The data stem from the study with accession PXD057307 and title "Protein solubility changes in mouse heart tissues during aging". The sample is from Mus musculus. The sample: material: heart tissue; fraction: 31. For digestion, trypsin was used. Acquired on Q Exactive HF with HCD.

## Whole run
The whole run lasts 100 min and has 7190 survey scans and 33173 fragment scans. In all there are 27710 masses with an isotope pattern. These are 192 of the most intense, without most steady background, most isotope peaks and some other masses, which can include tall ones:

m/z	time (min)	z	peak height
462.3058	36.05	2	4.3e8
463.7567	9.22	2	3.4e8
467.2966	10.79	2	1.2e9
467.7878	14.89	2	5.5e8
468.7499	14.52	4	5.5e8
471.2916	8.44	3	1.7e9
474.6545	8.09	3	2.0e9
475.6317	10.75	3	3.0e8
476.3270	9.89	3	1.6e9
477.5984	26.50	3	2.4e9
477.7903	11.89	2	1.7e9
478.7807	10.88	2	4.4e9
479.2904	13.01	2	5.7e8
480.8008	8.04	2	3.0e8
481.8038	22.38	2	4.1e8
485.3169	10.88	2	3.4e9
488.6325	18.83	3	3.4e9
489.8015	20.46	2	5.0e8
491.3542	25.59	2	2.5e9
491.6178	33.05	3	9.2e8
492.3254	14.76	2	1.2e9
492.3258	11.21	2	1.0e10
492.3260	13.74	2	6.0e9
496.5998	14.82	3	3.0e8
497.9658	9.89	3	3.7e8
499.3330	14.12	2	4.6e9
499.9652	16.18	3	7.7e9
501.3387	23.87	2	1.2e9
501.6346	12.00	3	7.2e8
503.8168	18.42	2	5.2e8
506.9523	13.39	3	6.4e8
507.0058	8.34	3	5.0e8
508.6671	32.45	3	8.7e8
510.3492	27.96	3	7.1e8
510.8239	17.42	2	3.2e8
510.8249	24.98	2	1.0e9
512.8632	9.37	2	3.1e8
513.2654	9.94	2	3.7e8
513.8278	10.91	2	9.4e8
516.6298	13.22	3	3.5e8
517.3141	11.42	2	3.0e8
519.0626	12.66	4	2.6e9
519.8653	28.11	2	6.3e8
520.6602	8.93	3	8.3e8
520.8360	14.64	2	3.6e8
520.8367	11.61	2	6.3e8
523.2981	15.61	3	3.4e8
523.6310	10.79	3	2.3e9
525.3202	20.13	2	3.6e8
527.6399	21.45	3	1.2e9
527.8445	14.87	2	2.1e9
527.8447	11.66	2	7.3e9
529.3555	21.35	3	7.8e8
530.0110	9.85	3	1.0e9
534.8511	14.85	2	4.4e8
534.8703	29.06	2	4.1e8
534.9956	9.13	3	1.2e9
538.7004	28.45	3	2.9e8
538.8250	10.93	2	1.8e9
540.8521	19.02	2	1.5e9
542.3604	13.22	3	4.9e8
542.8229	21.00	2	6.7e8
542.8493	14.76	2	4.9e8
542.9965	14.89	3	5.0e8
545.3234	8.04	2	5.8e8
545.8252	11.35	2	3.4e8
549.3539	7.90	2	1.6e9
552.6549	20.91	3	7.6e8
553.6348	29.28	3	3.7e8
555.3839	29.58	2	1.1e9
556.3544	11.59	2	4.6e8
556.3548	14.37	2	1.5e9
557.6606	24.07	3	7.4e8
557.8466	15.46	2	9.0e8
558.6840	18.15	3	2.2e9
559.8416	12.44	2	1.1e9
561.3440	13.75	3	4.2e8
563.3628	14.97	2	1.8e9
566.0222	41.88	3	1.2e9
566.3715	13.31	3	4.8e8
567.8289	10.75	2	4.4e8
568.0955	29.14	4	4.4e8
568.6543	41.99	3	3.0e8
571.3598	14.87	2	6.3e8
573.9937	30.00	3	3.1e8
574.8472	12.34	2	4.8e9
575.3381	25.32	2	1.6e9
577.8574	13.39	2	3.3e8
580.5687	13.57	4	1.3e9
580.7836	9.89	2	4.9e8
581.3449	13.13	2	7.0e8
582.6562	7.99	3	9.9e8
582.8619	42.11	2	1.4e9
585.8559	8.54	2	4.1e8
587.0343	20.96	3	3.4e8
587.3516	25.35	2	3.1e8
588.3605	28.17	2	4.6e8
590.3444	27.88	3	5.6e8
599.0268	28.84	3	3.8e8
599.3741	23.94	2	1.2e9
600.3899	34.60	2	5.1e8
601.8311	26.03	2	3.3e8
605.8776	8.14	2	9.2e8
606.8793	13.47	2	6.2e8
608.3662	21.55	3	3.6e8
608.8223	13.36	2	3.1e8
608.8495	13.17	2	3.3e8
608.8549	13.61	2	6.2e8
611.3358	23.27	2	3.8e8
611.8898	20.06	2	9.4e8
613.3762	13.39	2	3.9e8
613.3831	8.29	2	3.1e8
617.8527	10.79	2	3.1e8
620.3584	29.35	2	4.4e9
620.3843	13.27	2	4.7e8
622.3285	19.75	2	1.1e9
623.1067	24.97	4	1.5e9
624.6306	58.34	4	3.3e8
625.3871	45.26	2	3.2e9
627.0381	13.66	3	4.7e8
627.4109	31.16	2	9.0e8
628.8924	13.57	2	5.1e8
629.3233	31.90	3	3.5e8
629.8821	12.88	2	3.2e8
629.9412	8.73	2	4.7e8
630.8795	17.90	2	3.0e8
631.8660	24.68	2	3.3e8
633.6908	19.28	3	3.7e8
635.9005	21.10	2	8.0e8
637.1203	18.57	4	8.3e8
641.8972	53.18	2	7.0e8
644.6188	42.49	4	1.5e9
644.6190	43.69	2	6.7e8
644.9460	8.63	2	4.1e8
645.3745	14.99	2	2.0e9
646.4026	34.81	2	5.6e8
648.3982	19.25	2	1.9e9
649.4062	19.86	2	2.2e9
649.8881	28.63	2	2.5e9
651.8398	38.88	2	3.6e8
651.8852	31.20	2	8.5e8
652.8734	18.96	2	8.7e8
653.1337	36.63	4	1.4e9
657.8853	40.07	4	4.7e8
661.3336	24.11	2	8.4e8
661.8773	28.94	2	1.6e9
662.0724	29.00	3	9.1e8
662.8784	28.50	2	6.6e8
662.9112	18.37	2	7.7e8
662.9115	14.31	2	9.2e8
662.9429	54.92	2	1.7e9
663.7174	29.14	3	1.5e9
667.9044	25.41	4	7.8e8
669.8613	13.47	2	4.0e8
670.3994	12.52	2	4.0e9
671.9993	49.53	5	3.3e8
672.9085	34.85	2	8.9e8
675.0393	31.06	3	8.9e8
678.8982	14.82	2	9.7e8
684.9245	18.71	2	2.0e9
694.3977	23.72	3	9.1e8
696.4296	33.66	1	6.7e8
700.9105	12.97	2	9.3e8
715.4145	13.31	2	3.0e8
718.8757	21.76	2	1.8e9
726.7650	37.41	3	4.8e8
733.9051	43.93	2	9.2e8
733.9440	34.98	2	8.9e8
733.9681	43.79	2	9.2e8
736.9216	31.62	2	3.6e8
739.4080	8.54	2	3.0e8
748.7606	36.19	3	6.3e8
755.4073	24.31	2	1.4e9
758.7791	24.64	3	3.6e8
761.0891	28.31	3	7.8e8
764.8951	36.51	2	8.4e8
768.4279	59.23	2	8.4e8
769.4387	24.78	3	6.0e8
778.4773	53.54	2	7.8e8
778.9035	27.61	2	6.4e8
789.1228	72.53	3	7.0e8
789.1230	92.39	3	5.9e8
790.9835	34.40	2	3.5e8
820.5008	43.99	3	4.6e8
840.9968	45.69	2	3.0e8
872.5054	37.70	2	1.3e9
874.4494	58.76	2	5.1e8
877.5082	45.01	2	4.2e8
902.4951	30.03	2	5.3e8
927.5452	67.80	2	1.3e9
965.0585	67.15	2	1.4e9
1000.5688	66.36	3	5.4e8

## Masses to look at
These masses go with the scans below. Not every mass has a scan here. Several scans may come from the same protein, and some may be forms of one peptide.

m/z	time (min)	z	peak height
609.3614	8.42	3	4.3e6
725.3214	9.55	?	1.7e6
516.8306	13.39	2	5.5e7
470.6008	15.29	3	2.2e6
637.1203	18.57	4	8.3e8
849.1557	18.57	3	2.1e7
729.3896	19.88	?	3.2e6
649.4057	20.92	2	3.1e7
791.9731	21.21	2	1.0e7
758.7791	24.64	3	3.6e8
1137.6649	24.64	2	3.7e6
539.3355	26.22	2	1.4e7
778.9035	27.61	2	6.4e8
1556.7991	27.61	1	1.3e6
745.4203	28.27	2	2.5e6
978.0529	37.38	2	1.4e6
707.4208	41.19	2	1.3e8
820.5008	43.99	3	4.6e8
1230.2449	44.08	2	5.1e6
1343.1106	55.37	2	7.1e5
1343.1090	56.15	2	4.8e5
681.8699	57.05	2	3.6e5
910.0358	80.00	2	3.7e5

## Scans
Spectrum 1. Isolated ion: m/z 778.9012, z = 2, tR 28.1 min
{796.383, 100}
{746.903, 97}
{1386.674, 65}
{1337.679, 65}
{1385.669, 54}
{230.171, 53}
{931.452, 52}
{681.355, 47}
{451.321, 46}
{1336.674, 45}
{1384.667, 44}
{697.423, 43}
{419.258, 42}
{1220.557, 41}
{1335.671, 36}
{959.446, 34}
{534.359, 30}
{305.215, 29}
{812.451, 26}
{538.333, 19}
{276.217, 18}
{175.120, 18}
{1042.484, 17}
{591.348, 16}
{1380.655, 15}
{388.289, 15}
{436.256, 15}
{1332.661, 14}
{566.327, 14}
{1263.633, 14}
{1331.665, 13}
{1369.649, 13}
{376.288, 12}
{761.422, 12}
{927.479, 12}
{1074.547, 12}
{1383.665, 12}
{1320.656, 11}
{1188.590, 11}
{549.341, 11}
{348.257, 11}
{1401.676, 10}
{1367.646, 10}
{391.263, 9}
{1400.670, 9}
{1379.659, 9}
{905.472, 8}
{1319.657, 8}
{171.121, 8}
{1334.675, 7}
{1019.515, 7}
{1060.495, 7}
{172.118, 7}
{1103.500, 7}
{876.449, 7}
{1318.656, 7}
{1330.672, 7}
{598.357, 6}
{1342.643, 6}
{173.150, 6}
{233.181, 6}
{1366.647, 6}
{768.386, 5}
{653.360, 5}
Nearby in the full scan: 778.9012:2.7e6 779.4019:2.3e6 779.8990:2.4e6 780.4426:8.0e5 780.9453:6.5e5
Matched peaks: 451.321 [y1 +K(+304.21)] | 598.357 [y2 +M(+15.99)] | 761.422 [y3 +Y] | 876.449 [y4 +D] | 419.258 [b1 +(+304.21)-N] | 566.327 [b2 +F] | 681.355 [b3 +D] | 796.383 [b4 +D] | 959.446 [b5 +Y] | 534.359 [y2-CH4SO] | 697.423 [y3-CH4SO] | 812.451 [y4-CH4SO] | 927.479 [y5-CH4SO] | 1074.547 [y6-CH4SO] | 1042.484 [b6-CH4SO] | 391.263 [a1] | 538.333 [a2] | 653.360 [a3] | 768.386 [a4] | 931.452 [a5] | 746.903 [precursor-CH4SO++] | 305.215 [intact tag]
Best match: (+304.21)-NFDDYM(+15.99)K(+304.21) (confidence 99%)
Source protein: Fatty acid-binding protein, heart (Fabp3, P11404) (or a close relative)

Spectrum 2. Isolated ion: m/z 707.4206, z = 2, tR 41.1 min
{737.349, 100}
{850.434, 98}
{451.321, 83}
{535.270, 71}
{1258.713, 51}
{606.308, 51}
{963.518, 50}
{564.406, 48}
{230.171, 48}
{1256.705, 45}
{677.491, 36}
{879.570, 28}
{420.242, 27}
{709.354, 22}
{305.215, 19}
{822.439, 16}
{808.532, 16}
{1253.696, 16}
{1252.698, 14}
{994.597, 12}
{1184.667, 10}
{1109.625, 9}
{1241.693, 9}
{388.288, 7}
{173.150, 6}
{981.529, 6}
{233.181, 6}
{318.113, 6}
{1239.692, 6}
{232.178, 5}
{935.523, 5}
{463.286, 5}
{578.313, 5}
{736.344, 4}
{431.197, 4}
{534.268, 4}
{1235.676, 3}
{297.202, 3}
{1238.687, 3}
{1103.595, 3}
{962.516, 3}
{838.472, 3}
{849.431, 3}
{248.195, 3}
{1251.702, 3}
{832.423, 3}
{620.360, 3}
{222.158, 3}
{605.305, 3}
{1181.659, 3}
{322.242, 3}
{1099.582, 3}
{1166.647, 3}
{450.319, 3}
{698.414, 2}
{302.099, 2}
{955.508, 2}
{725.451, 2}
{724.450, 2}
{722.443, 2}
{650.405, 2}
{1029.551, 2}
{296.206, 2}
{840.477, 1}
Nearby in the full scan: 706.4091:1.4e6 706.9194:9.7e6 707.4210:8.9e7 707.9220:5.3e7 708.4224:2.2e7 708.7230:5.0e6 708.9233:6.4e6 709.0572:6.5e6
Matched peaks: 451.321 [y1 +K(+304.21)] | 564.406 [y2 +L] | 677.491 [y3 +L] | 808.532 [y4 +M] | 879.570 [y5 +A] | 994.597 [y6 +D] | 420.242 [b1 +(+304.21)-D] | 535.270 [b2 +D] | 606.308 [b3 +A] | 737.349 [b4 +M] | 850.434 [b5 +L] | 963.518 [b6 +L] | 832.423 [b5-H2O] | 578.313 [a3] | 709.354 [a4] | 822.439 [a5] | 935.523 [a6] | 698.414 [precursor-H2O++] | 318.113 [int(DAM)] | 431.197 [int(DAML)] | 305.215 [intact tag]
Best match: (+304.21)-DDAMLLK(+304.21) (confidence 99%)
Source protein: 60 kDa heat shock protein, mitochondrial (Hspd1, P63038) (or a close relative)

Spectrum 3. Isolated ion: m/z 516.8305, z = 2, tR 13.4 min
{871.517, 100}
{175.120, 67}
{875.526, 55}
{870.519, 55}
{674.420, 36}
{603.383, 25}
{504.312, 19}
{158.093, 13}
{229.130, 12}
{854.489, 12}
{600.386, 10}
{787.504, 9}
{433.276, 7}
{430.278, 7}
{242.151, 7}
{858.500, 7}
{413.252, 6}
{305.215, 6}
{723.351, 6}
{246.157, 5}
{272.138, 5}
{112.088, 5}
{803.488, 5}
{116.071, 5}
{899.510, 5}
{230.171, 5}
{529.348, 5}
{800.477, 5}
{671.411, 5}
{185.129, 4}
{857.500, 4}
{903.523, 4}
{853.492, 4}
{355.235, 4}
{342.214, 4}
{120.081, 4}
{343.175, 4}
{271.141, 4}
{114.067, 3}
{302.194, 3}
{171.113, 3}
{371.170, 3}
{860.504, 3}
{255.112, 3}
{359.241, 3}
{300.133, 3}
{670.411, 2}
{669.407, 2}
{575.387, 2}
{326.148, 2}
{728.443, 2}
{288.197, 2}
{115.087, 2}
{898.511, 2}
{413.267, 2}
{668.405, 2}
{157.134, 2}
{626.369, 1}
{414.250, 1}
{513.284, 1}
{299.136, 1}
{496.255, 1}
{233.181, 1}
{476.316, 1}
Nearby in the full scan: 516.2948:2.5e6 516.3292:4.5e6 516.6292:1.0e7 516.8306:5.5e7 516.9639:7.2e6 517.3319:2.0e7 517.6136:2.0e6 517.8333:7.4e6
Matched peaks: 175.120 [y1 +R] | 246.157 [y2 +A] | 359.241 [y3 +L] | 430.278 [y4 +A] | 529.348 [y5 +V] | 600.386 [y6 +A] | 433.276 [b1 +(+304.21)-Q] | 504.312 [b2 +A] | 603.383 [b3 +V] | 674.420 [b4 +A] | 787.504 [b5 +L] | 158.093 [y1-NH3] | 229.130 [y2-NH3] | 342.214 [y3-NH3] | 413.252 [y4-NH3] | 476.316 [a2] | 575.387 [a3] | 242.151 [int(AVA)] | 355.235 [int(AVAL)] | 112.088 [imm. R-NH3] | 305.215 [intact tag]
Best match: (+304.21)-QAVALAR (confidence 99%)
Source protein: Antigen peptide transporter 1 (Tap1, P21958)

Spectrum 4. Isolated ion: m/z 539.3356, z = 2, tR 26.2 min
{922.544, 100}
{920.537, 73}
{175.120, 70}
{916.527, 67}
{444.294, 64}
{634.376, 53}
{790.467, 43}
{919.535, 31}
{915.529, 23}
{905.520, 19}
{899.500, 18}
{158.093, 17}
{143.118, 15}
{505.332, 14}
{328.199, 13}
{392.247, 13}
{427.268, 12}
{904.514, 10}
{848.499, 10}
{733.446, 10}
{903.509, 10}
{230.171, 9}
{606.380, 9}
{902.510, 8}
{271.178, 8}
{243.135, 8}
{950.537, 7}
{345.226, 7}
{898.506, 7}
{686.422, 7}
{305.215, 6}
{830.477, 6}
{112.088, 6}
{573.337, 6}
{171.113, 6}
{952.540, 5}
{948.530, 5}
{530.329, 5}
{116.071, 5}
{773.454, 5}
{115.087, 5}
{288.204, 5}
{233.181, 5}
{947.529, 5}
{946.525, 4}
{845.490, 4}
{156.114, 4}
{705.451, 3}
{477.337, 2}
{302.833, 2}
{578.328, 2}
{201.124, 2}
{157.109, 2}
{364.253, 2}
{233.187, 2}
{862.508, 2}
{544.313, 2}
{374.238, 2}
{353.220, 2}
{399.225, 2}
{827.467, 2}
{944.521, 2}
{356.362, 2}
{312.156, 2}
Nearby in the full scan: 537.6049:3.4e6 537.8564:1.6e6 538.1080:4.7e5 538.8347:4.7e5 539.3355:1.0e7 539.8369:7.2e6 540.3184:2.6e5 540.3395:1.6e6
Matched peaks: 175.120 [y1 +R] | 288.204 [y2 +I] | 345.226 [y3 +G] | 444.294 [y4 +V] | 573.337 [y5 +E] | 686.422 [y6 +L] | 392.247 [b1 +(+304.21)-S] | 505.332 [b2 +L] | 634.376 [b3 +E] | 733.446 [b4 +V] | 790.467 [b5 +G] | 157.109 [y1-H2O] | 158.093 [y1-NH3] | 271.178 [y2-NH3] | 328.199 [y3-NH3] | 427.268 [y4-NH3] | 364.253 [a1] | 477.337 [a2] | 606.380 [a3] | 705.451 [a4] | 530.329 [precursor-H2O++] | 143.118 [int(GI-CO)] | 171.113 [int(GI)] | 243.135 [int(LE)] | 399.225 [int(LEVG)] | 112.088 [imm. R-NH3] | 305.215 [intact tag]
Best match: (+304.21)-SLEVGIR (confidence 99%)
Source protein: Leydig cell tumor 10 kDa protein homolog (D8Ertd738e, Q8R1F0)

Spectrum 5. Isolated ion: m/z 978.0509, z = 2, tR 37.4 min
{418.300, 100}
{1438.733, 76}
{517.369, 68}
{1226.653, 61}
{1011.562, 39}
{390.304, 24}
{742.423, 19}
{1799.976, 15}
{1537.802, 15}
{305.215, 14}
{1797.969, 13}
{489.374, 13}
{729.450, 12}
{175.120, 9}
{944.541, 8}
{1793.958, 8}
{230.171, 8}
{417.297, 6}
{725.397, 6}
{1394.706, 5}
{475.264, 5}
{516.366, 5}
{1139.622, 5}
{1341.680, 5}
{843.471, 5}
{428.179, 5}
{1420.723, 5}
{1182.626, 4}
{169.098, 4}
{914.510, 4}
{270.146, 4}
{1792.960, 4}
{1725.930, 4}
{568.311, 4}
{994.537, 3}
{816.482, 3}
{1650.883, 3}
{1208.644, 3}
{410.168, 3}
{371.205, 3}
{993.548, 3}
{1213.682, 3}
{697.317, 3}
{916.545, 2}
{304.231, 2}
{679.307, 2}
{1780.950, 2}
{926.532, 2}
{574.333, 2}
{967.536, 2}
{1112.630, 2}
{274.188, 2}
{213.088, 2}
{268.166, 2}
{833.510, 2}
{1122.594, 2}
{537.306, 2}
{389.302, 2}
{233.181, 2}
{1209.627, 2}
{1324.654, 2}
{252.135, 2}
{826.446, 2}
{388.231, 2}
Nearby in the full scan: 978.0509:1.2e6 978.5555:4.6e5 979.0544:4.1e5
Matched peaks: 175.120 [y1 +R] | 274.188 [y2 +V] | 388.231 [y3 +N] | 475.264 [y4 +S] | 574.333 [y5 +V] | 742.423 [y7 +PA] | 843.471 [y8 +T] | 914.510 [y9 +A] | 1011.562 [y10 +P] | 1139.622 [y11 +Q] | 1226.653 [y12 +S] | 1341.680 [y13 +D] | 1438.733 [y14 +P] | 1537.802 [y15 +V] | 418.300 [b1 +(+304.21)-L] | 517.369 [b2 +V] | 729.450 [b4 +PD] | 816.482 [b5 +S] | 944.541 [b6 +Q] | 1112.630 [b8 +PA] | 1213.682 [b9 +T] | 371.205 [y3-NH3] | 725.397 [y7-NH3] | 826.446 [y8-NH3] | 993.548 [y10-H2O] | 994.537 [y10-NH3] | 1122.594 [y11-NH3] | 1208.644 [y12-H2O] | 1209.627 [y12-NH3] | 1324.654 [y13-NH3] | 1420.723 [y14-H2O] | 926.532 [b6-H2O] | 390.304 [a1] | 489.374 [a2] | 916.545 [a6] | 169.098 [int(PA)] | 213.088 [int(PD)] | 252.135 [int(PAT-H2O)] | 268.166 [int(PAV)] | 270.146 [int(PAT)] | 428.179 [int(PDSQ)] | 537.306 [int(PATPAV)] | 568.311 [int(PAVSNV)] | 305.215 [intact tag]
Best match: (+304.21)-LVPDSQPATPAVSNVR (confidence 99%)
Source protein: Structural maintenance of chromosomes flexible hinge domain-containing protein 1 (Smchd1, Q6P5D8)

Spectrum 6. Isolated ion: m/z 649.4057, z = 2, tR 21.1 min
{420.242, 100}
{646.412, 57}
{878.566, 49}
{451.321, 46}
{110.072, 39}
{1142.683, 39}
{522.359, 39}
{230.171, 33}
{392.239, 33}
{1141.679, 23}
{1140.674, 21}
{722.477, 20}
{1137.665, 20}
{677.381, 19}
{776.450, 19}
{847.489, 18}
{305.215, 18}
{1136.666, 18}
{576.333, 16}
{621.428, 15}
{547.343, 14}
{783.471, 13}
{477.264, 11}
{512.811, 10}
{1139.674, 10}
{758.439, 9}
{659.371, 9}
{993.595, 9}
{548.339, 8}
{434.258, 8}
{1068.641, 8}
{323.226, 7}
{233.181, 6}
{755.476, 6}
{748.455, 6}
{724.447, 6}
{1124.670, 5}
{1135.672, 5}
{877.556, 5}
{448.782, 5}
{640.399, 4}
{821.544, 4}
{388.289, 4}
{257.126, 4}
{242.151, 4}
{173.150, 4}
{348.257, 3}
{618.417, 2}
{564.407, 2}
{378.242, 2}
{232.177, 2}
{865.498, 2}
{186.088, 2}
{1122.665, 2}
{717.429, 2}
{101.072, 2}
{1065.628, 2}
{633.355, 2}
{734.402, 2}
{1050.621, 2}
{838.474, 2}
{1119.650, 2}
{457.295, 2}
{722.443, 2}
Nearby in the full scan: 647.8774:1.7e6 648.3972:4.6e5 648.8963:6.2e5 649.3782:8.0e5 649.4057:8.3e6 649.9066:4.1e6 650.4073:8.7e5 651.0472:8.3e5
Matched peaks: 451.321 [y1 +K(+304.21)] | 522.359 [y2 +A] | 621.428 [y3 +V] | 722.477 [y4 +T] | 821.544 [y5 +V] | 878.566 [y6 +G] | 420.242 [b1 +(+304.21)-D] | 477.264 [b2 +G] | 576.333 [b3 +V] | 677.381 [b4 +T] | 776.450 [b5 +V] | 847.489 [b6 +A] | 659.371 [b4-H2O] | 758.439 [b5-H2O] | 548.339 [a3] | 748.455 [a5] | 640.399 [precursor-H2O++] | 305.215 [intact tag]
Best match: (+304.21)-DGVTVAK(+304.21) (confidence 99%)
Source protein: 60 kDa heat shock protein, mitochondrial (Hspd1, P63038)

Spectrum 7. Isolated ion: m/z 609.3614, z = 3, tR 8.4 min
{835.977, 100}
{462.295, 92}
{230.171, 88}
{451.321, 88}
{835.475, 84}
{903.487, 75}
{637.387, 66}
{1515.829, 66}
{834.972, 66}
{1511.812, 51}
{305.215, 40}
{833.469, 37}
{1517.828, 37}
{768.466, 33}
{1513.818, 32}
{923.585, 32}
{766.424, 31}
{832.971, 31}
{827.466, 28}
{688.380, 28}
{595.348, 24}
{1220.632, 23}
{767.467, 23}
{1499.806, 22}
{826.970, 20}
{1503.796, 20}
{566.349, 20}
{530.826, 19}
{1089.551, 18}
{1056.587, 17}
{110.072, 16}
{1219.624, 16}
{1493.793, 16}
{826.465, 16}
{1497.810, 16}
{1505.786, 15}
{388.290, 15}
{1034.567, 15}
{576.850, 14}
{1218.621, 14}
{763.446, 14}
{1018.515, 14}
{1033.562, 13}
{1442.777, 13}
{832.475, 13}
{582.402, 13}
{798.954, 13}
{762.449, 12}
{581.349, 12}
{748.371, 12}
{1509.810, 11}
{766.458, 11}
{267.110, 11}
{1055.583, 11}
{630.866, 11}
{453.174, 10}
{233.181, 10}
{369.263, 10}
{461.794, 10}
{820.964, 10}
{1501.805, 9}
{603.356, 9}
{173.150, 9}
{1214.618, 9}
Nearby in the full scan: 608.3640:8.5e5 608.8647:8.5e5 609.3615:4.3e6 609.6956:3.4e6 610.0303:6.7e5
Matched peaks: 451.321 [y1 +K(+304.21)] | 566.349 [y2 +D] | 637.387 [y3 +A] | 766.424 [y4 +E] | 903.487 [y5 +H] | 1018.515 [y6 +D] | 1089.551 [y7 +A] | 369.263 [b1++ +(+304.21)-K(+304.21)] | 923.585 [b3 +AD] | 462.295 [b3++] | 530.826 [b4++ +H] | 595.348 [b5++ +E] | 630.866 [b6++ +A] | 688.380 [b7++ +D] | 603.356 [precursor-H2O+++] | 453.174 [int(ADHE)] | 110.072 [imm. H] | 305.215 [intact tag]
Best match: (+304.21)-K(+304.21)ADHEADK(+304.21) (confidence 99%)
Source protein: Rho-associated protein kinase 2 (Rock2, P70336)

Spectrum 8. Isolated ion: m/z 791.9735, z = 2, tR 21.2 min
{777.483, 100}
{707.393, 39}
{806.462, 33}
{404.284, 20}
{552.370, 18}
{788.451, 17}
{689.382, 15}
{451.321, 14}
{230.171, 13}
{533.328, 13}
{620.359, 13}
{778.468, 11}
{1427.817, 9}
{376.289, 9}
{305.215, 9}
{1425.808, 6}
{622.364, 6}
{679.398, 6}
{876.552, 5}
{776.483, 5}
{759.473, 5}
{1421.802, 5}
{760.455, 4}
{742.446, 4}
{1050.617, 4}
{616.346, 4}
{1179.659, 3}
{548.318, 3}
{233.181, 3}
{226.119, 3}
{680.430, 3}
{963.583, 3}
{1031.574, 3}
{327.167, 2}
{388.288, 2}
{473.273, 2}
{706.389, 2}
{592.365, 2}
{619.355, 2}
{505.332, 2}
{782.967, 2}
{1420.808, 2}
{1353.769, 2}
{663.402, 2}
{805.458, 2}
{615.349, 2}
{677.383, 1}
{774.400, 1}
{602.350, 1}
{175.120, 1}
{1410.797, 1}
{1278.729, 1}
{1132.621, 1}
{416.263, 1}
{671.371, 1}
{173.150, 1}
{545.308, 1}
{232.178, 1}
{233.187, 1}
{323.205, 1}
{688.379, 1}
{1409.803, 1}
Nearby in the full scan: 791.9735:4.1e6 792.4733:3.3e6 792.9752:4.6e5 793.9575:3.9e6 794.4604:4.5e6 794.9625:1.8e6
Matched peaks: 451.321 [y1 +K(+304.21)] | 552.370 [y2 +T] | 680.430 [y3 +Q] | 777.483 [y4 +P] | 876.552 [y5 +V] | 963.583 [y6 +S] | 1050.617 [y7 +S] | 1179.659 [y8 +E] | 404.284 [b1 +(+304.21)-V] | 533.328 [b2 +E] | 620.359 [b3 +S] | 707.393 [b4 +S] | 806.462 [b5 +V] | 1031.574 [b7 +PQ] | 1132.621 [b8 +T] | 663.402 [y3-NH3] | 759.473 [y4-H2O] | 760.455 [y4-NH3] | 602.350 [b3-H2O] | 689.382 [b4-H2O] | 788.451 [b5-H2O] | 376.289 [a1] | 505.332 [a2] | 592.365 [a3] | 679.398 [a4] | 778.468 [a5] | 782.967 [precursor-H2O++] | 226.119 [int(PQ)] | 327.167 [int(PQT)] | 305.215 [intact tag]
Best match: (+304.21)-VESSVPQTK(+304.21) (confidence 99%)
Source protein: Myeloid differentiation primary response protein MyD88 (Myd88, P22366)

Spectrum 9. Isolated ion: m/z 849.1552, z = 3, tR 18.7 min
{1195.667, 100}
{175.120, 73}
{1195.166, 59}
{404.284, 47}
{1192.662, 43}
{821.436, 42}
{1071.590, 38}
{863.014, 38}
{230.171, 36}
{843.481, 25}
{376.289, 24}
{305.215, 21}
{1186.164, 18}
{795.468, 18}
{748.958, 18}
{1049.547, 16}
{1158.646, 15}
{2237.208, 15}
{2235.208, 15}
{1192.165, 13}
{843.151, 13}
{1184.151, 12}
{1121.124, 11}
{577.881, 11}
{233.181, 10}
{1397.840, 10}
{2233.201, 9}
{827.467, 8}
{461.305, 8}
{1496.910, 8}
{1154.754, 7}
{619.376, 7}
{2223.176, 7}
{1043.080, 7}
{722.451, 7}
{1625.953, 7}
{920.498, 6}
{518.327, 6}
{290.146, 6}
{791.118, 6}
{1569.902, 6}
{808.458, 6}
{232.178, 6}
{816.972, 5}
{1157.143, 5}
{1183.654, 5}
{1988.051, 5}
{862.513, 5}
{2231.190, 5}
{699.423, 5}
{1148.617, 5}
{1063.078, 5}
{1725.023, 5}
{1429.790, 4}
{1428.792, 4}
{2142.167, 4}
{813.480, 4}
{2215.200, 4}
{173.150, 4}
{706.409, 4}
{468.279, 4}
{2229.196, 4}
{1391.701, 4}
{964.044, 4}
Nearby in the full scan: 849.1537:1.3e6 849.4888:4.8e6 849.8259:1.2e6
Matched peaks: 175.120 [y1 +R] | 290.146 [y2 +D] | 722.451 [y3 +K(+304.21)] | 1154.754 [y4 +K(+304.21)] | 577.881 [y4++] | 1397.840 [y6 +NE] | 699.423 [y6++] | 1496.910 [y7 +V] | 748.958 [y7++] | 1625.953 [y8 +E] | 813.480 [y8++] | 1725.023 [y9 +V] | 863.014 [y9++] | 964.044 [y11++ +SD] | 1043.080 [y13++ +GT] | 2142.167 [y14 +G] | 1071.590 [y14++] | 404.284 [b1 +(+304.21)-V] | 461.305 [b2 +G] | 518.327 [b3 +G] | 619.376 [b4 +T] | 706.409 [b5 +S] | 821.436 [b6 +D] | 920.498 [b7 +V] | 1049.547 [b8 +E] | 1148.617 [b9 +V] | 1391.701 [b11 +NE] | 1186.164 [b14++ +K(+304.21)K(+304.21)D] | 1063.078 [y14-NH3++] | 376.289 [a1] | 843.151 [precursor-H2O+++] | 843.481 [precursor-NH3+++] | 305.215 [intact tag]
Best match: (+304.21)-VGGTSDVEVNEK(+304.21)K(+304.21)DR (confidence 99%)
Source protein: 60 kDa heat shock protein, mitochondrial (Hspd1, P63038)

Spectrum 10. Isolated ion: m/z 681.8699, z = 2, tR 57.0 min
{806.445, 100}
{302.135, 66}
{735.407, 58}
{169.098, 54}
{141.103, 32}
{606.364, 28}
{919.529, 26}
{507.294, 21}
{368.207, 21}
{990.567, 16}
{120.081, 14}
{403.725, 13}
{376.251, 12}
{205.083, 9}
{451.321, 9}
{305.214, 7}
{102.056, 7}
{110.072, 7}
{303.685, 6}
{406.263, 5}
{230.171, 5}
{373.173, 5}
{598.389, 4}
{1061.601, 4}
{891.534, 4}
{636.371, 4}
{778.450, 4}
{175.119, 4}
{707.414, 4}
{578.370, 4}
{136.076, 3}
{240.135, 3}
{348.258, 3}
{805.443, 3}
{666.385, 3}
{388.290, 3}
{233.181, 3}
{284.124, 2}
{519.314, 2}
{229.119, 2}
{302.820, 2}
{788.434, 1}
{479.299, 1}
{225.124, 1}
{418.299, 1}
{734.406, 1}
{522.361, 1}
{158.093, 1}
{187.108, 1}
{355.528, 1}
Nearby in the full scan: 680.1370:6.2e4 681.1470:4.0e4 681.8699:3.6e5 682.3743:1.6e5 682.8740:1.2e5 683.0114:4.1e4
Matched peaks: 205.083 [y2 +AD] | 302.135 [y3 +P] | 373.173 [y4 +A] | 376.251 [b1 +(+304.21)-A] | 507.294 [b2 +M] | 606.364 [b3 +V] | 735.407 [b4 +E] | 806.445 [b5 +A] | 919.529 [b6 +L] | 990.567 [b7 +A] | 1061.601 [b8 +A] | 284.124 [y3-H2O] | 788.434 [b5-H2O] | 348.258 [a1] | 479.299 [a2] | 578.370 [a3] | 707.414 [a4] | 778.450 [a5] | 891.534 [a6] | 141.103 [int(AP-CO)] | 169.098 [int(AP)] | 229.119 [int(VE)] | 240.135 [int(AAP)] | 102.056 [imm. E] | 305.214 [intact tag]
Best match: (+304.21)-AMVEALAAPAD (confidence 99%)
Source protein: Antigen peptide transporter 1 (Tap1, P21958)

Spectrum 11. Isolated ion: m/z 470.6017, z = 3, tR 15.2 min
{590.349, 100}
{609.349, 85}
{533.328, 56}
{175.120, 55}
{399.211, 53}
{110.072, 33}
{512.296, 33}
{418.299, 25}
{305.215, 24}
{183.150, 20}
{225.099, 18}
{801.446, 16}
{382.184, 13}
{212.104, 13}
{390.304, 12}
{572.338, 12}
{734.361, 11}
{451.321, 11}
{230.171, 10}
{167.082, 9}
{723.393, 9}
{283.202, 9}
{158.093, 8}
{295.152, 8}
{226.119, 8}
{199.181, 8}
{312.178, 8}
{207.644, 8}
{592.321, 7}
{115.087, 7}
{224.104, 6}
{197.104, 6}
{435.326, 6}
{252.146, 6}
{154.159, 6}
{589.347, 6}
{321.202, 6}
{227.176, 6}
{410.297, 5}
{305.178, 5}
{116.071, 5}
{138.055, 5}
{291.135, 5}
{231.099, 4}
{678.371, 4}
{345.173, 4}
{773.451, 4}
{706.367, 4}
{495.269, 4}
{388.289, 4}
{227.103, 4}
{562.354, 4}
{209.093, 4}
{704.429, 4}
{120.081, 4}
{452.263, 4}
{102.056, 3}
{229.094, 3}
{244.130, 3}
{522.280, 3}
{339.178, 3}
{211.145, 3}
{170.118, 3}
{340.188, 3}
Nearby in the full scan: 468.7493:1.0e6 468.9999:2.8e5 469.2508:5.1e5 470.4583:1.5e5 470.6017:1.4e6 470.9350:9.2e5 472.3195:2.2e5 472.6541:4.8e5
Matched peaks: 175.120 [y1 +R] | 312.178 [y2 +H] | 399.211 [y3 +S] | 512.296 [y4 +I] | 609.349 [y5 +P] | 305.178 [y5++] | 723.393 [y6 +N] | 418.299 [b1 +(+304.21)-L] | 533.328 [b2 +D] | 590.349 [b3 +G] | 801.446 [b5 +PN] | 158.093 [y1-NH3] | 295.152 [y2-NH3] | 382.184 [y3-NH3] | 495.269 [y4-NH3] | 592.321 [y5-NH3] | 706.367 [y6-NH3] | 572.338 [b3-H2O] | 390.304 [a1] | 562.354 [a3] | 773.451 [a5] | 183.150 [int(PI-CO)] | 197.104 [int(SH-CO)] | 211.145 [int(PI)] | 212.104 [int(PN)] | 225.099 [int(SH)] | 110.072 [imm. H] | 305.215 [intact tag]
Best match: (+304.21)-LDGPNPISHR (confidence 99%)
Source protein: La ribonucleoprotein 4B (Larp4b, A0ABJ3HP94)

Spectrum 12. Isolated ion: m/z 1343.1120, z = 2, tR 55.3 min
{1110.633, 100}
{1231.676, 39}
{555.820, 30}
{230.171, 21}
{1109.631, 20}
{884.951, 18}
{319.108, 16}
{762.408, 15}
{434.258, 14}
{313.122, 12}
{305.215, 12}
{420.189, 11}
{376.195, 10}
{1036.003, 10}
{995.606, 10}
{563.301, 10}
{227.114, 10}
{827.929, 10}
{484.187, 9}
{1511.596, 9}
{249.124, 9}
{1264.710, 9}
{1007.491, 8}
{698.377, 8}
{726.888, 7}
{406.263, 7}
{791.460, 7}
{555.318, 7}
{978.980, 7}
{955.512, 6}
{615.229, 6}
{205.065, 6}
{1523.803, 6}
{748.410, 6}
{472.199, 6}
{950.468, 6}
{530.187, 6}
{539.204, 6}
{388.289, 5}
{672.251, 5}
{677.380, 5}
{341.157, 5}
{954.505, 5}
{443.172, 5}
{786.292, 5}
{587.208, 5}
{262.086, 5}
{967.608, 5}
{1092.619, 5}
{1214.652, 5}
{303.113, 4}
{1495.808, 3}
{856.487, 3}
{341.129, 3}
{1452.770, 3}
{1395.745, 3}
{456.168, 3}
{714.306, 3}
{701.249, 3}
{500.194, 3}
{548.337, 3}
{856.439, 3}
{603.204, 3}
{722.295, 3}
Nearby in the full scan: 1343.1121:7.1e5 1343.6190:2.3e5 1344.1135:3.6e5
Matched peaks: 313.122 [y2 +M(+15.99)F] | 484.187 [y5 +GGG] | 615.229 [y6 +M] | 672.251 [y7 +G] | 786.292 [y9 +GG] | 434.258 [b1 +(+304.21)-E] | 563.301 [b2 +E] | 995.606 [b3 +K(+304.21)] | 1110.633 [b4 +D] | 1264.710 [b6 +PG] | 1395.745 [b7 +M] | 1452.770 [b8 +G] | 1523.803 [b9 +A] | 856.439 [b11++ +MG] | 884.951 [b12++ +G] | 950.468 [b13++ +M] | 978.980 [b14++ +G] | 1007.491 [b15++ +G] | 1036.003 [b16++ +G] | 249.124 [y2-CH4SO] | 420.189 [y5-CH4SO] | 722.295 [y9-CH4SO] | 1511.596 [y18-CH4SO] | 1092.619 [b4-H2O] | 406.263 [a1] | 967.608 [a3] | 1495.808 [a9] | 205.065 [int(GM(+15.99))] | 262.086 [int(GGM(+15.99))] | 303.113 [int(GGMG)] | 319.108 [int(GGGM(+15.99))] | 548.337 [int(K(+304.21)D)] | 677.380 [int(EK(+304.21)D)] | 305.215 [intact tag]
Best match: (+304.21)-EEK(+304.21)DPGMGAMGGMGGGMGGGM(+15.99)F (confidence 98%)
Source protein: 60 kDa heat shock protein, mitochondrial (Hspd1, P63038)

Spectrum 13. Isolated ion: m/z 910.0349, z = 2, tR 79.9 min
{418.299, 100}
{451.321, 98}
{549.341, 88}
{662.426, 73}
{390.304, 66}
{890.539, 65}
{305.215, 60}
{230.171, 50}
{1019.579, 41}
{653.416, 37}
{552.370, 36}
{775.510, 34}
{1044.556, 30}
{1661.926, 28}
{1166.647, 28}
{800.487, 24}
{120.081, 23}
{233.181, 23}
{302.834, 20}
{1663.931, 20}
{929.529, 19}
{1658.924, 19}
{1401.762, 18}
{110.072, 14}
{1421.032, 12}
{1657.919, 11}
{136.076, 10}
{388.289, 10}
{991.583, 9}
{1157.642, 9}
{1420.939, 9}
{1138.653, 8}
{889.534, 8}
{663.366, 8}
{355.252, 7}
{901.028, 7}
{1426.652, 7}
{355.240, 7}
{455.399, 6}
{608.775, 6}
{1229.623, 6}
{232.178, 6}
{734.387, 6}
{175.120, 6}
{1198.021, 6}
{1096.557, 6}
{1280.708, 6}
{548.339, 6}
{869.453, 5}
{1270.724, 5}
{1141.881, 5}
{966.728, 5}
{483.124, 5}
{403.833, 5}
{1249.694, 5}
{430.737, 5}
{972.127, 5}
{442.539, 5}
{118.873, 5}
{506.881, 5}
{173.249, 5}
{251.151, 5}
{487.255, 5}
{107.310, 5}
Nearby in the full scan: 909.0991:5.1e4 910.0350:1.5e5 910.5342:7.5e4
Matched peaks: 451.321 [y1 +K(+304.21)] | 552.370 [y2 +T] | 653.416 [y3 +T] | 800.487 [y4 +F] | 929.529 [y5 +E] | 1044.556 [y6 +D] | 1157.642 [y7 +L] | 1270.724 [y8 +L] | 1401.762 [y9 +M] | 418.299 [b1 +(+304.21)-I] | 549.341 [b2 +M] | 662.426 [b3 +L] | 775.510 [b4 +L] | 890.539 [b5 +D] | 1019.579 [b6 +E] | 1166.647 [b7 +F] | 1249.694 [b8-H2O] | 390.304 [a1] | 991.583 [a6] | 1138.653 [a7] | 901.028 [precursor-H2O++] | 120.081 [imm. F] | 305.215 [intact tag]
Best match: (+304.21)-IMLLDEFTTK(+304.21) (confidence 99%)
Source protein: Syntaxin-binding protein 3 (Stxbp3, Q60770)

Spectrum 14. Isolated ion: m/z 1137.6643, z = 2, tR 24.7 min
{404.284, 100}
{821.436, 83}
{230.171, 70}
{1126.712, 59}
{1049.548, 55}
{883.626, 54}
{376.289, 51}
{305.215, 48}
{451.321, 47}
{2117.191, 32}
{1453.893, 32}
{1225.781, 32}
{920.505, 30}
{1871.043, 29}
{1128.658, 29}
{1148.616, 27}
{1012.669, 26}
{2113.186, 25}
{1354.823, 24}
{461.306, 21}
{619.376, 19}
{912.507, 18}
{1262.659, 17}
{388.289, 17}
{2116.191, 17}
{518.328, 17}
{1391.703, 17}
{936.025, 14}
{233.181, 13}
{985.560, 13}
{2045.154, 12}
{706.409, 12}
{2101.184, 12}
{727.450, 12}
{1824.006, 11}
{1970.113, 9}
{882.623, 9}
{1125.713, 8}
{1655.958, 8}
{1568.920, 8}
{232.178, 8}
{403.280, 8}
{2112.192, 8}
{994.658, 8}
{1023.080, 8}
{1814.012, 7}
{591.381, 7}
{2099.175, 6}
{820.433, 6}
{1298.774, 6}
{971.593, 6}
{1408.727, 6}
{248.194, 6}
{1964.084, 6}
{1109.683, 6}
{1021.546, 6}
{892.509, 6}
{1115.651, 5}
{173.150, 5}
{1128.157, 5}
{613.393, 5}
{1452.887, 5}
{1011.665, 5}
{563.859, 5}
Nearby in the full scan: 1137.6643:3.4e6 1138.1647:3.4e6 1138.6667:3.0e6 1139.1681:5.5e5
Compared with scan 9, the neutral mass is about 271.13 Da lighter. The peaks in common include scan 9's b3, b4, b5, b6, b7, b8, b9 and b11. Shifted by that mass: that scan's y3 to 451.321 (y1 here), y4 to 883.626 (y2 here), y6 to 1126.712 (y4 here), y7 to 1225.781 (y5 here), y8 to 1354.823 (y6 here).
Matched peaks: 451.321 [y1 +K(+304.21)] | 883.626 [y2 +K(+304.21)] | 1012.669 [y3 +E] | 1126.712 [y4 +N] | 1225.781 [y5 +V] | 1354.823 [y6 +E] | 1453.893 [y7 +V] | 727.450 [y7++] | 1568.920 [y8 +D] | 1655.958 [y9 +S] | 1814.012 [y11 +GT] | 1871.043 [y12 +G] | 936.025 [y12++] | 404.284 [b1 +(+304.21)-V] | 461.306 [b2 +G] | 518.328 [b3 +G] | 619.376 [b4 +T] | 706.409 [b5 +S] | 821.436 [b6 +D] | 920.505 [b7 +V] | 1049.548 [b8 +E] | 1148.616 [b9 +V] | 1262.659 [b10 +N] | 1391.703 [b11 +E] | 1824.006 [b12 +K(+304.21)] | 912.507 [b12++] | 994.658 [y3-H2O] | 1109.683 [y4-NH3] | 376.289 [a1] | 591.381 [a4] | 892.509 [a7] | 1021.546 [a8] | 1128.658 [precursor-H2O++] | 305.215 [intact tag]
Best match: (+304.21)-VGGTSDVEVNEK(+304.21)K(+304.21) (confidence 99%)
Source protein: 60 kDa heat shock protein, mitochondrial (Hspd1, P63038)

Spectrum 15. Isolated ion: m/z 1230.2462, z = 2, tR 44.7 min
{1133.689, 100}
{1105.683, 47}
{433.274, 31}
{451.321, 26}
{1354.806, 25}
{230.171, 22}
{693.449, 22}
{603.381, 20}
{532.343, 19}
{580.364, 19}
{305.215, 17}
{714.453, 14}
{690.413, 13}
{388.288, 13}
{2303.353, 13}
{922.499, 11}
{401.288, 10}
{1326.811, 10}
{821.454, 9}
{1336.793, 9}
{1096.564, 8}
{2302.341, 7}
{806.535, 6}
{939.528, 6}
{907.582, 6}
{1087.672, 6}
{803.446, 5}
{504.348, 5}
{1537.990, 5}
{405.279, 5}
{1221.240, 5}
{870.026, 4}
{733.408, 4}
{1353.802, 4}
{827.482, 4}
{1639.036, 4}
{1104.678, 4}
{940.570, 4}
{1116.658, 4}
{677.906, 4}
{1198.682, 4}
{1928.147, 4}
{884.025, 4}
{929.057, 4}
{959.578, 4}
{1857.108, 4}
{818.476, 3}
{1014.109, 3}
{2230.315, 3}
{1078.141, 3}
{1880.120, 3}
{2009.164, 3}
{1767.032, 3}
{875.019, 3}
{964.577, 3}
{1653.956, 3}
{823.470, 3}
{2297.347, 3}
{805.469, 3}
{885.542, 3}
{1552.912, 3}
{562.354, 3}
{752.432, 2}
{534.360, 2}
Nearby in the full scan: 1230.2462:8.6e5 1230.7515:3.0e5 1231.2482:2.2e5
Matched peaks: 451.321 [y1 +K(+304.21)] | 580.364 [y2 +E] | 693.449 [y3 +I] | 806.535 [y4 +I] | 907.582 [y5 +T] | 1105.683 [y7 +PT] | 1537.990 [y8 +K(+304.21)] | 1639.036 [y9 +T] | 885.542 [y10++ +M] | 1857.108 [y11 +S] | 929.057 [y11++] | 1928.147 [y12 +A] | 964.577 [y12++] | 1014.109 [y13++ +V] | 433.274 [b1 +(+304.21)-Q] | 532.343 [b2 +V] | 603.381 [b3 +A] | 690.413 [b4 +S] | 821.454 [b5 +M] | 922.499 [b6 +T] | 1354.806 [b7 +K(+304.21)] | 677.906 [b7++] | 1552.912 [b9 +PT] | 1653.956 [b10 +T] | 827.482 [b10++] | 1767.032 [b11 +I] | 884.025 [b11++] | 1880.120 [b12 +I] | 940.570 [b12++] | 2009.164 [b13 +E] | 562.354 [y2-H2O] | 1087.672 [y7-H2O] | 803.446 [b5-H2O] | 1336.793 [b7-H2O] | 818.476 [b10-H2O++] | 875.019 [b11-H2O++] | 405.279 [a1] | 504.348 [a2] | 1326.811 [a7] | 1221.240 [precursor-H2O++] | 534.360 [int(TK(+304.21))] | 752.432 [int(SMTK(+304.21))] | 305.215 [intact tag]
Best match: (+304.21)-QVASMTK(+304.21)PTTIIEK(+304.21) (confidence 99%)
Source protein: Fatty acid-binding protein, heart (Fabp3, P11404)

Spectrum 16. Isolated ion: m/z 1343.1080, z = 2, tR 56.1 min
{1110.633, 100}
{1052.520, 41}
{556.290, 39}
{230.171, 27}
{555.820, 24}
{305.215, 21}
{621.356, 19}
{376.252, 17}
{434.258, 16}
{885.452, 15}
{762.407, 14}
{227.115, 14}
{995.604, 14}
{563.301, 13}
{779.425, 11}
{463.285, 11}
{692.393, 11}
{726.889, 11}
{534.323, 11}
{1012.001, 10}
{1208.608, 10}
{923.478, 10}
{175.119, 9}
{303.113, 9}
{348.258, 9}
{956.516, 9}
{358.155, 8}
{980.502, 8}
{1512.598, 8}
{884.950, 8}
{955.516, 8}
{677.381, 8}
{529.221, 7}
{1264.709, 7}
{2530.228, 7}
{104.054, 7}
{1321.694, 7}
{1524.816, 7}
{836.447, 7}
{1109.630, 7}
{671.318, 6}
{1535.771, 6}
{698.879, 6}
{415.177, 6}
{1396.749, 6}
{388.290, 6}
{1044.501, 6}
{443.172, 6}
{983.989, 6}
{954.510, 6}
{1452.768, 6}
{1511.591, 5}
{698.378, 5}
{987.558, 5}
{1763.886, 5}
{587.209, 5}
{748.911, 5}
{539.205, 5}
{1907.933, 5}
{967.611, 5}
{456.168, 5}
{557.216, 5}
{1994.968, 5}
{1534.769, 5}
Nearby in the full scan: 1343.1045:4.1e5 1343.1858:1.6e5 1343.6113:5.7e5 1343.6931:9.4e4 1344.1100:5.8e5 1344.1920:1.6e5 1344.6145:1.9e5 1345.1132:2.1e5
Matched peaks: 434.258 [b1 +(+304.21)-E] | 563.301 [b2 +E] | 995.604 [b3 +K(+304.21)] | 1110.633 [b4 +D] | 1264.709 [b6 +PG] | 1452.768 [b8 +MG] | 884.950 [b12++] | 1511.591 [y18-CH4SO] | 967.611 [a3] | 303.113 [int(GGGM)] | 677.381 [int(EK(+304.21)D)] | 104.054 [imm. M] | 305.215 [intact tag] | 885.452 [b12++ isotope] | 1512.598 [y18-CH4SO isotope]
Best match: (+304.21)-EEK(+304.21)DPGMGAMGGM(+15.99)GGGMGGGMF (confidence 30%) / (+304.21)-EEK(+304.21)DPGMGAMGGMGGGM(+15.99)GGGMF (confidence 30%) / (+304.21)-EEK(+304.21)DPGMGAMGGMGGGMGGGM(+15.99)F (confidence 30%)
Source protein: 60 kDa heat shock protein, mitochondrial (Hspd1, P63038)

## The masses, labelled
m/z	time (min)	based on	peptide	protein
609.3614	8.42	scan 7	(+304.21)-K(+304.21)ADHEADK(+304.21)	Rock2
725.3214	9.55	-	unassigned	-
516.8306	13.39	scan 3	(+304.21)-QAVALAR	Tap1
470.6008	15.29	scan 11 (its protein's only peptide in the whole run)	(+304.21)-LDGPNPISHR	Larp4b (rests on one peptide)
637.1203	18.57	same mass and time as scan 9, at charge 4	(+304.21)-VGGTSDVEVNEK(+304.21)K(+304.21)DR	Hspd1
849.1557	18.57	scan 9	(+304.21)-VGGTSDVEVNEK(+304.21)K(+304.21)DR	Hspd1
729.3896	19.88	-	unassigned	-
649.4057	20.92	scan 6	(+304.21)-DGVTVAK(+304.21)	Hspd1
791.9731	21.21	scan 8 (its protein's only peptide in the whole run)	(+304.21)-VESSVPQTK(+304.21)	Myd88 (rests on one peptide)
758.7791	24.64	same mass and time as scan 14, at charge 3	(+304.21)-VGGTSDVEVNEK(+304.21)K(+304.21)	Hspd1
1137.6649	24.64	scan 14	(+304.21)-VGGTSDVEVNEK(+304.21)K(+304.21)	Hspd1
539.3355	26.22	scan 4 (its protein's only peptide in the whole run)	(+304.21)-SLEVGIR	D8Ertd738e (rests on one peptide)
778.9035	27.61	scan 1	(+304.21)-NFDDYM(+15.99)K(+304.21)	Fabp3 (or a close relative)
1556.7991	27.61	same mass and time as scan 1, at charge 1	(+304.21)-NFDDYM(+15.99)K(+304.21)	Fabp3 (or a close relative)
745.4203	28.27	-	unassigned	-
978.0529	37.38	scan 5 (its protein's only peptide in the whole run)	(+304.21)-LVPDSQPATPAVSNVR	Smchd1 (rests on one peptide)
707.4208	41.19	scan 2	(+304.21)-DDAMLLK(+304.21)	Hspd1 (or a close relative)
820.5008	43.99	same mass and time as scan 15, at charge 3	(+304.21)-QVASMTK(+304.21)PTTIIEK(+304.21)	Fabp3
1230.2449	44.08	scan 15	(+304.21)-QVASMTK(+304.21)PTTIIEK(+304.21)	Fabp3
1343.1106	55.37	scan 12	(+304.21)-EEK(+304.21)DPGMGAMGGMGGGMGGGM(+15.99)F	Hspd1
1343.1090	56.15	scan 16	(+304.21)-EEK(+304.21)DPGMGAMGGM(+15.99)GGGMGGGMF (site uncertain)	Hspd1
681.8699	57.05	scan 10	(+304.21)-AMVEALAAPAD	Tap1
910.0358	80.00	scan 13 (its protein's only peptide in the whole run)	(+304.21)-IMLLDEFTTK(+304.21)	Stxbp3 (rests on one peptide)

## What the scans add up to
- Scans 1 and 15: 2 peptides of Fatty acid-binding protein, heart (Fabp3, P11404). These scans cover residues 16-22 and 32-45 of its 133 residues. 1 of the peptides could also come from a close relative.
- Scans 2, 6, 9, 12, 14 and 16: 5 peptides of 60 kDa heat shock protein, mitochondrial (Hspd1, P63038). These scans cover residues 76-82, 353-359, 406-420 and 552-573 of its 573 residues. 1 of the peptides could also come from a close relative.
- Scans 3 and 10: 2 peptides of Antigen peptide transporter 1 (Tap1, P21958). These scans cover residues 625-631 and 714-724 of its 724 residues.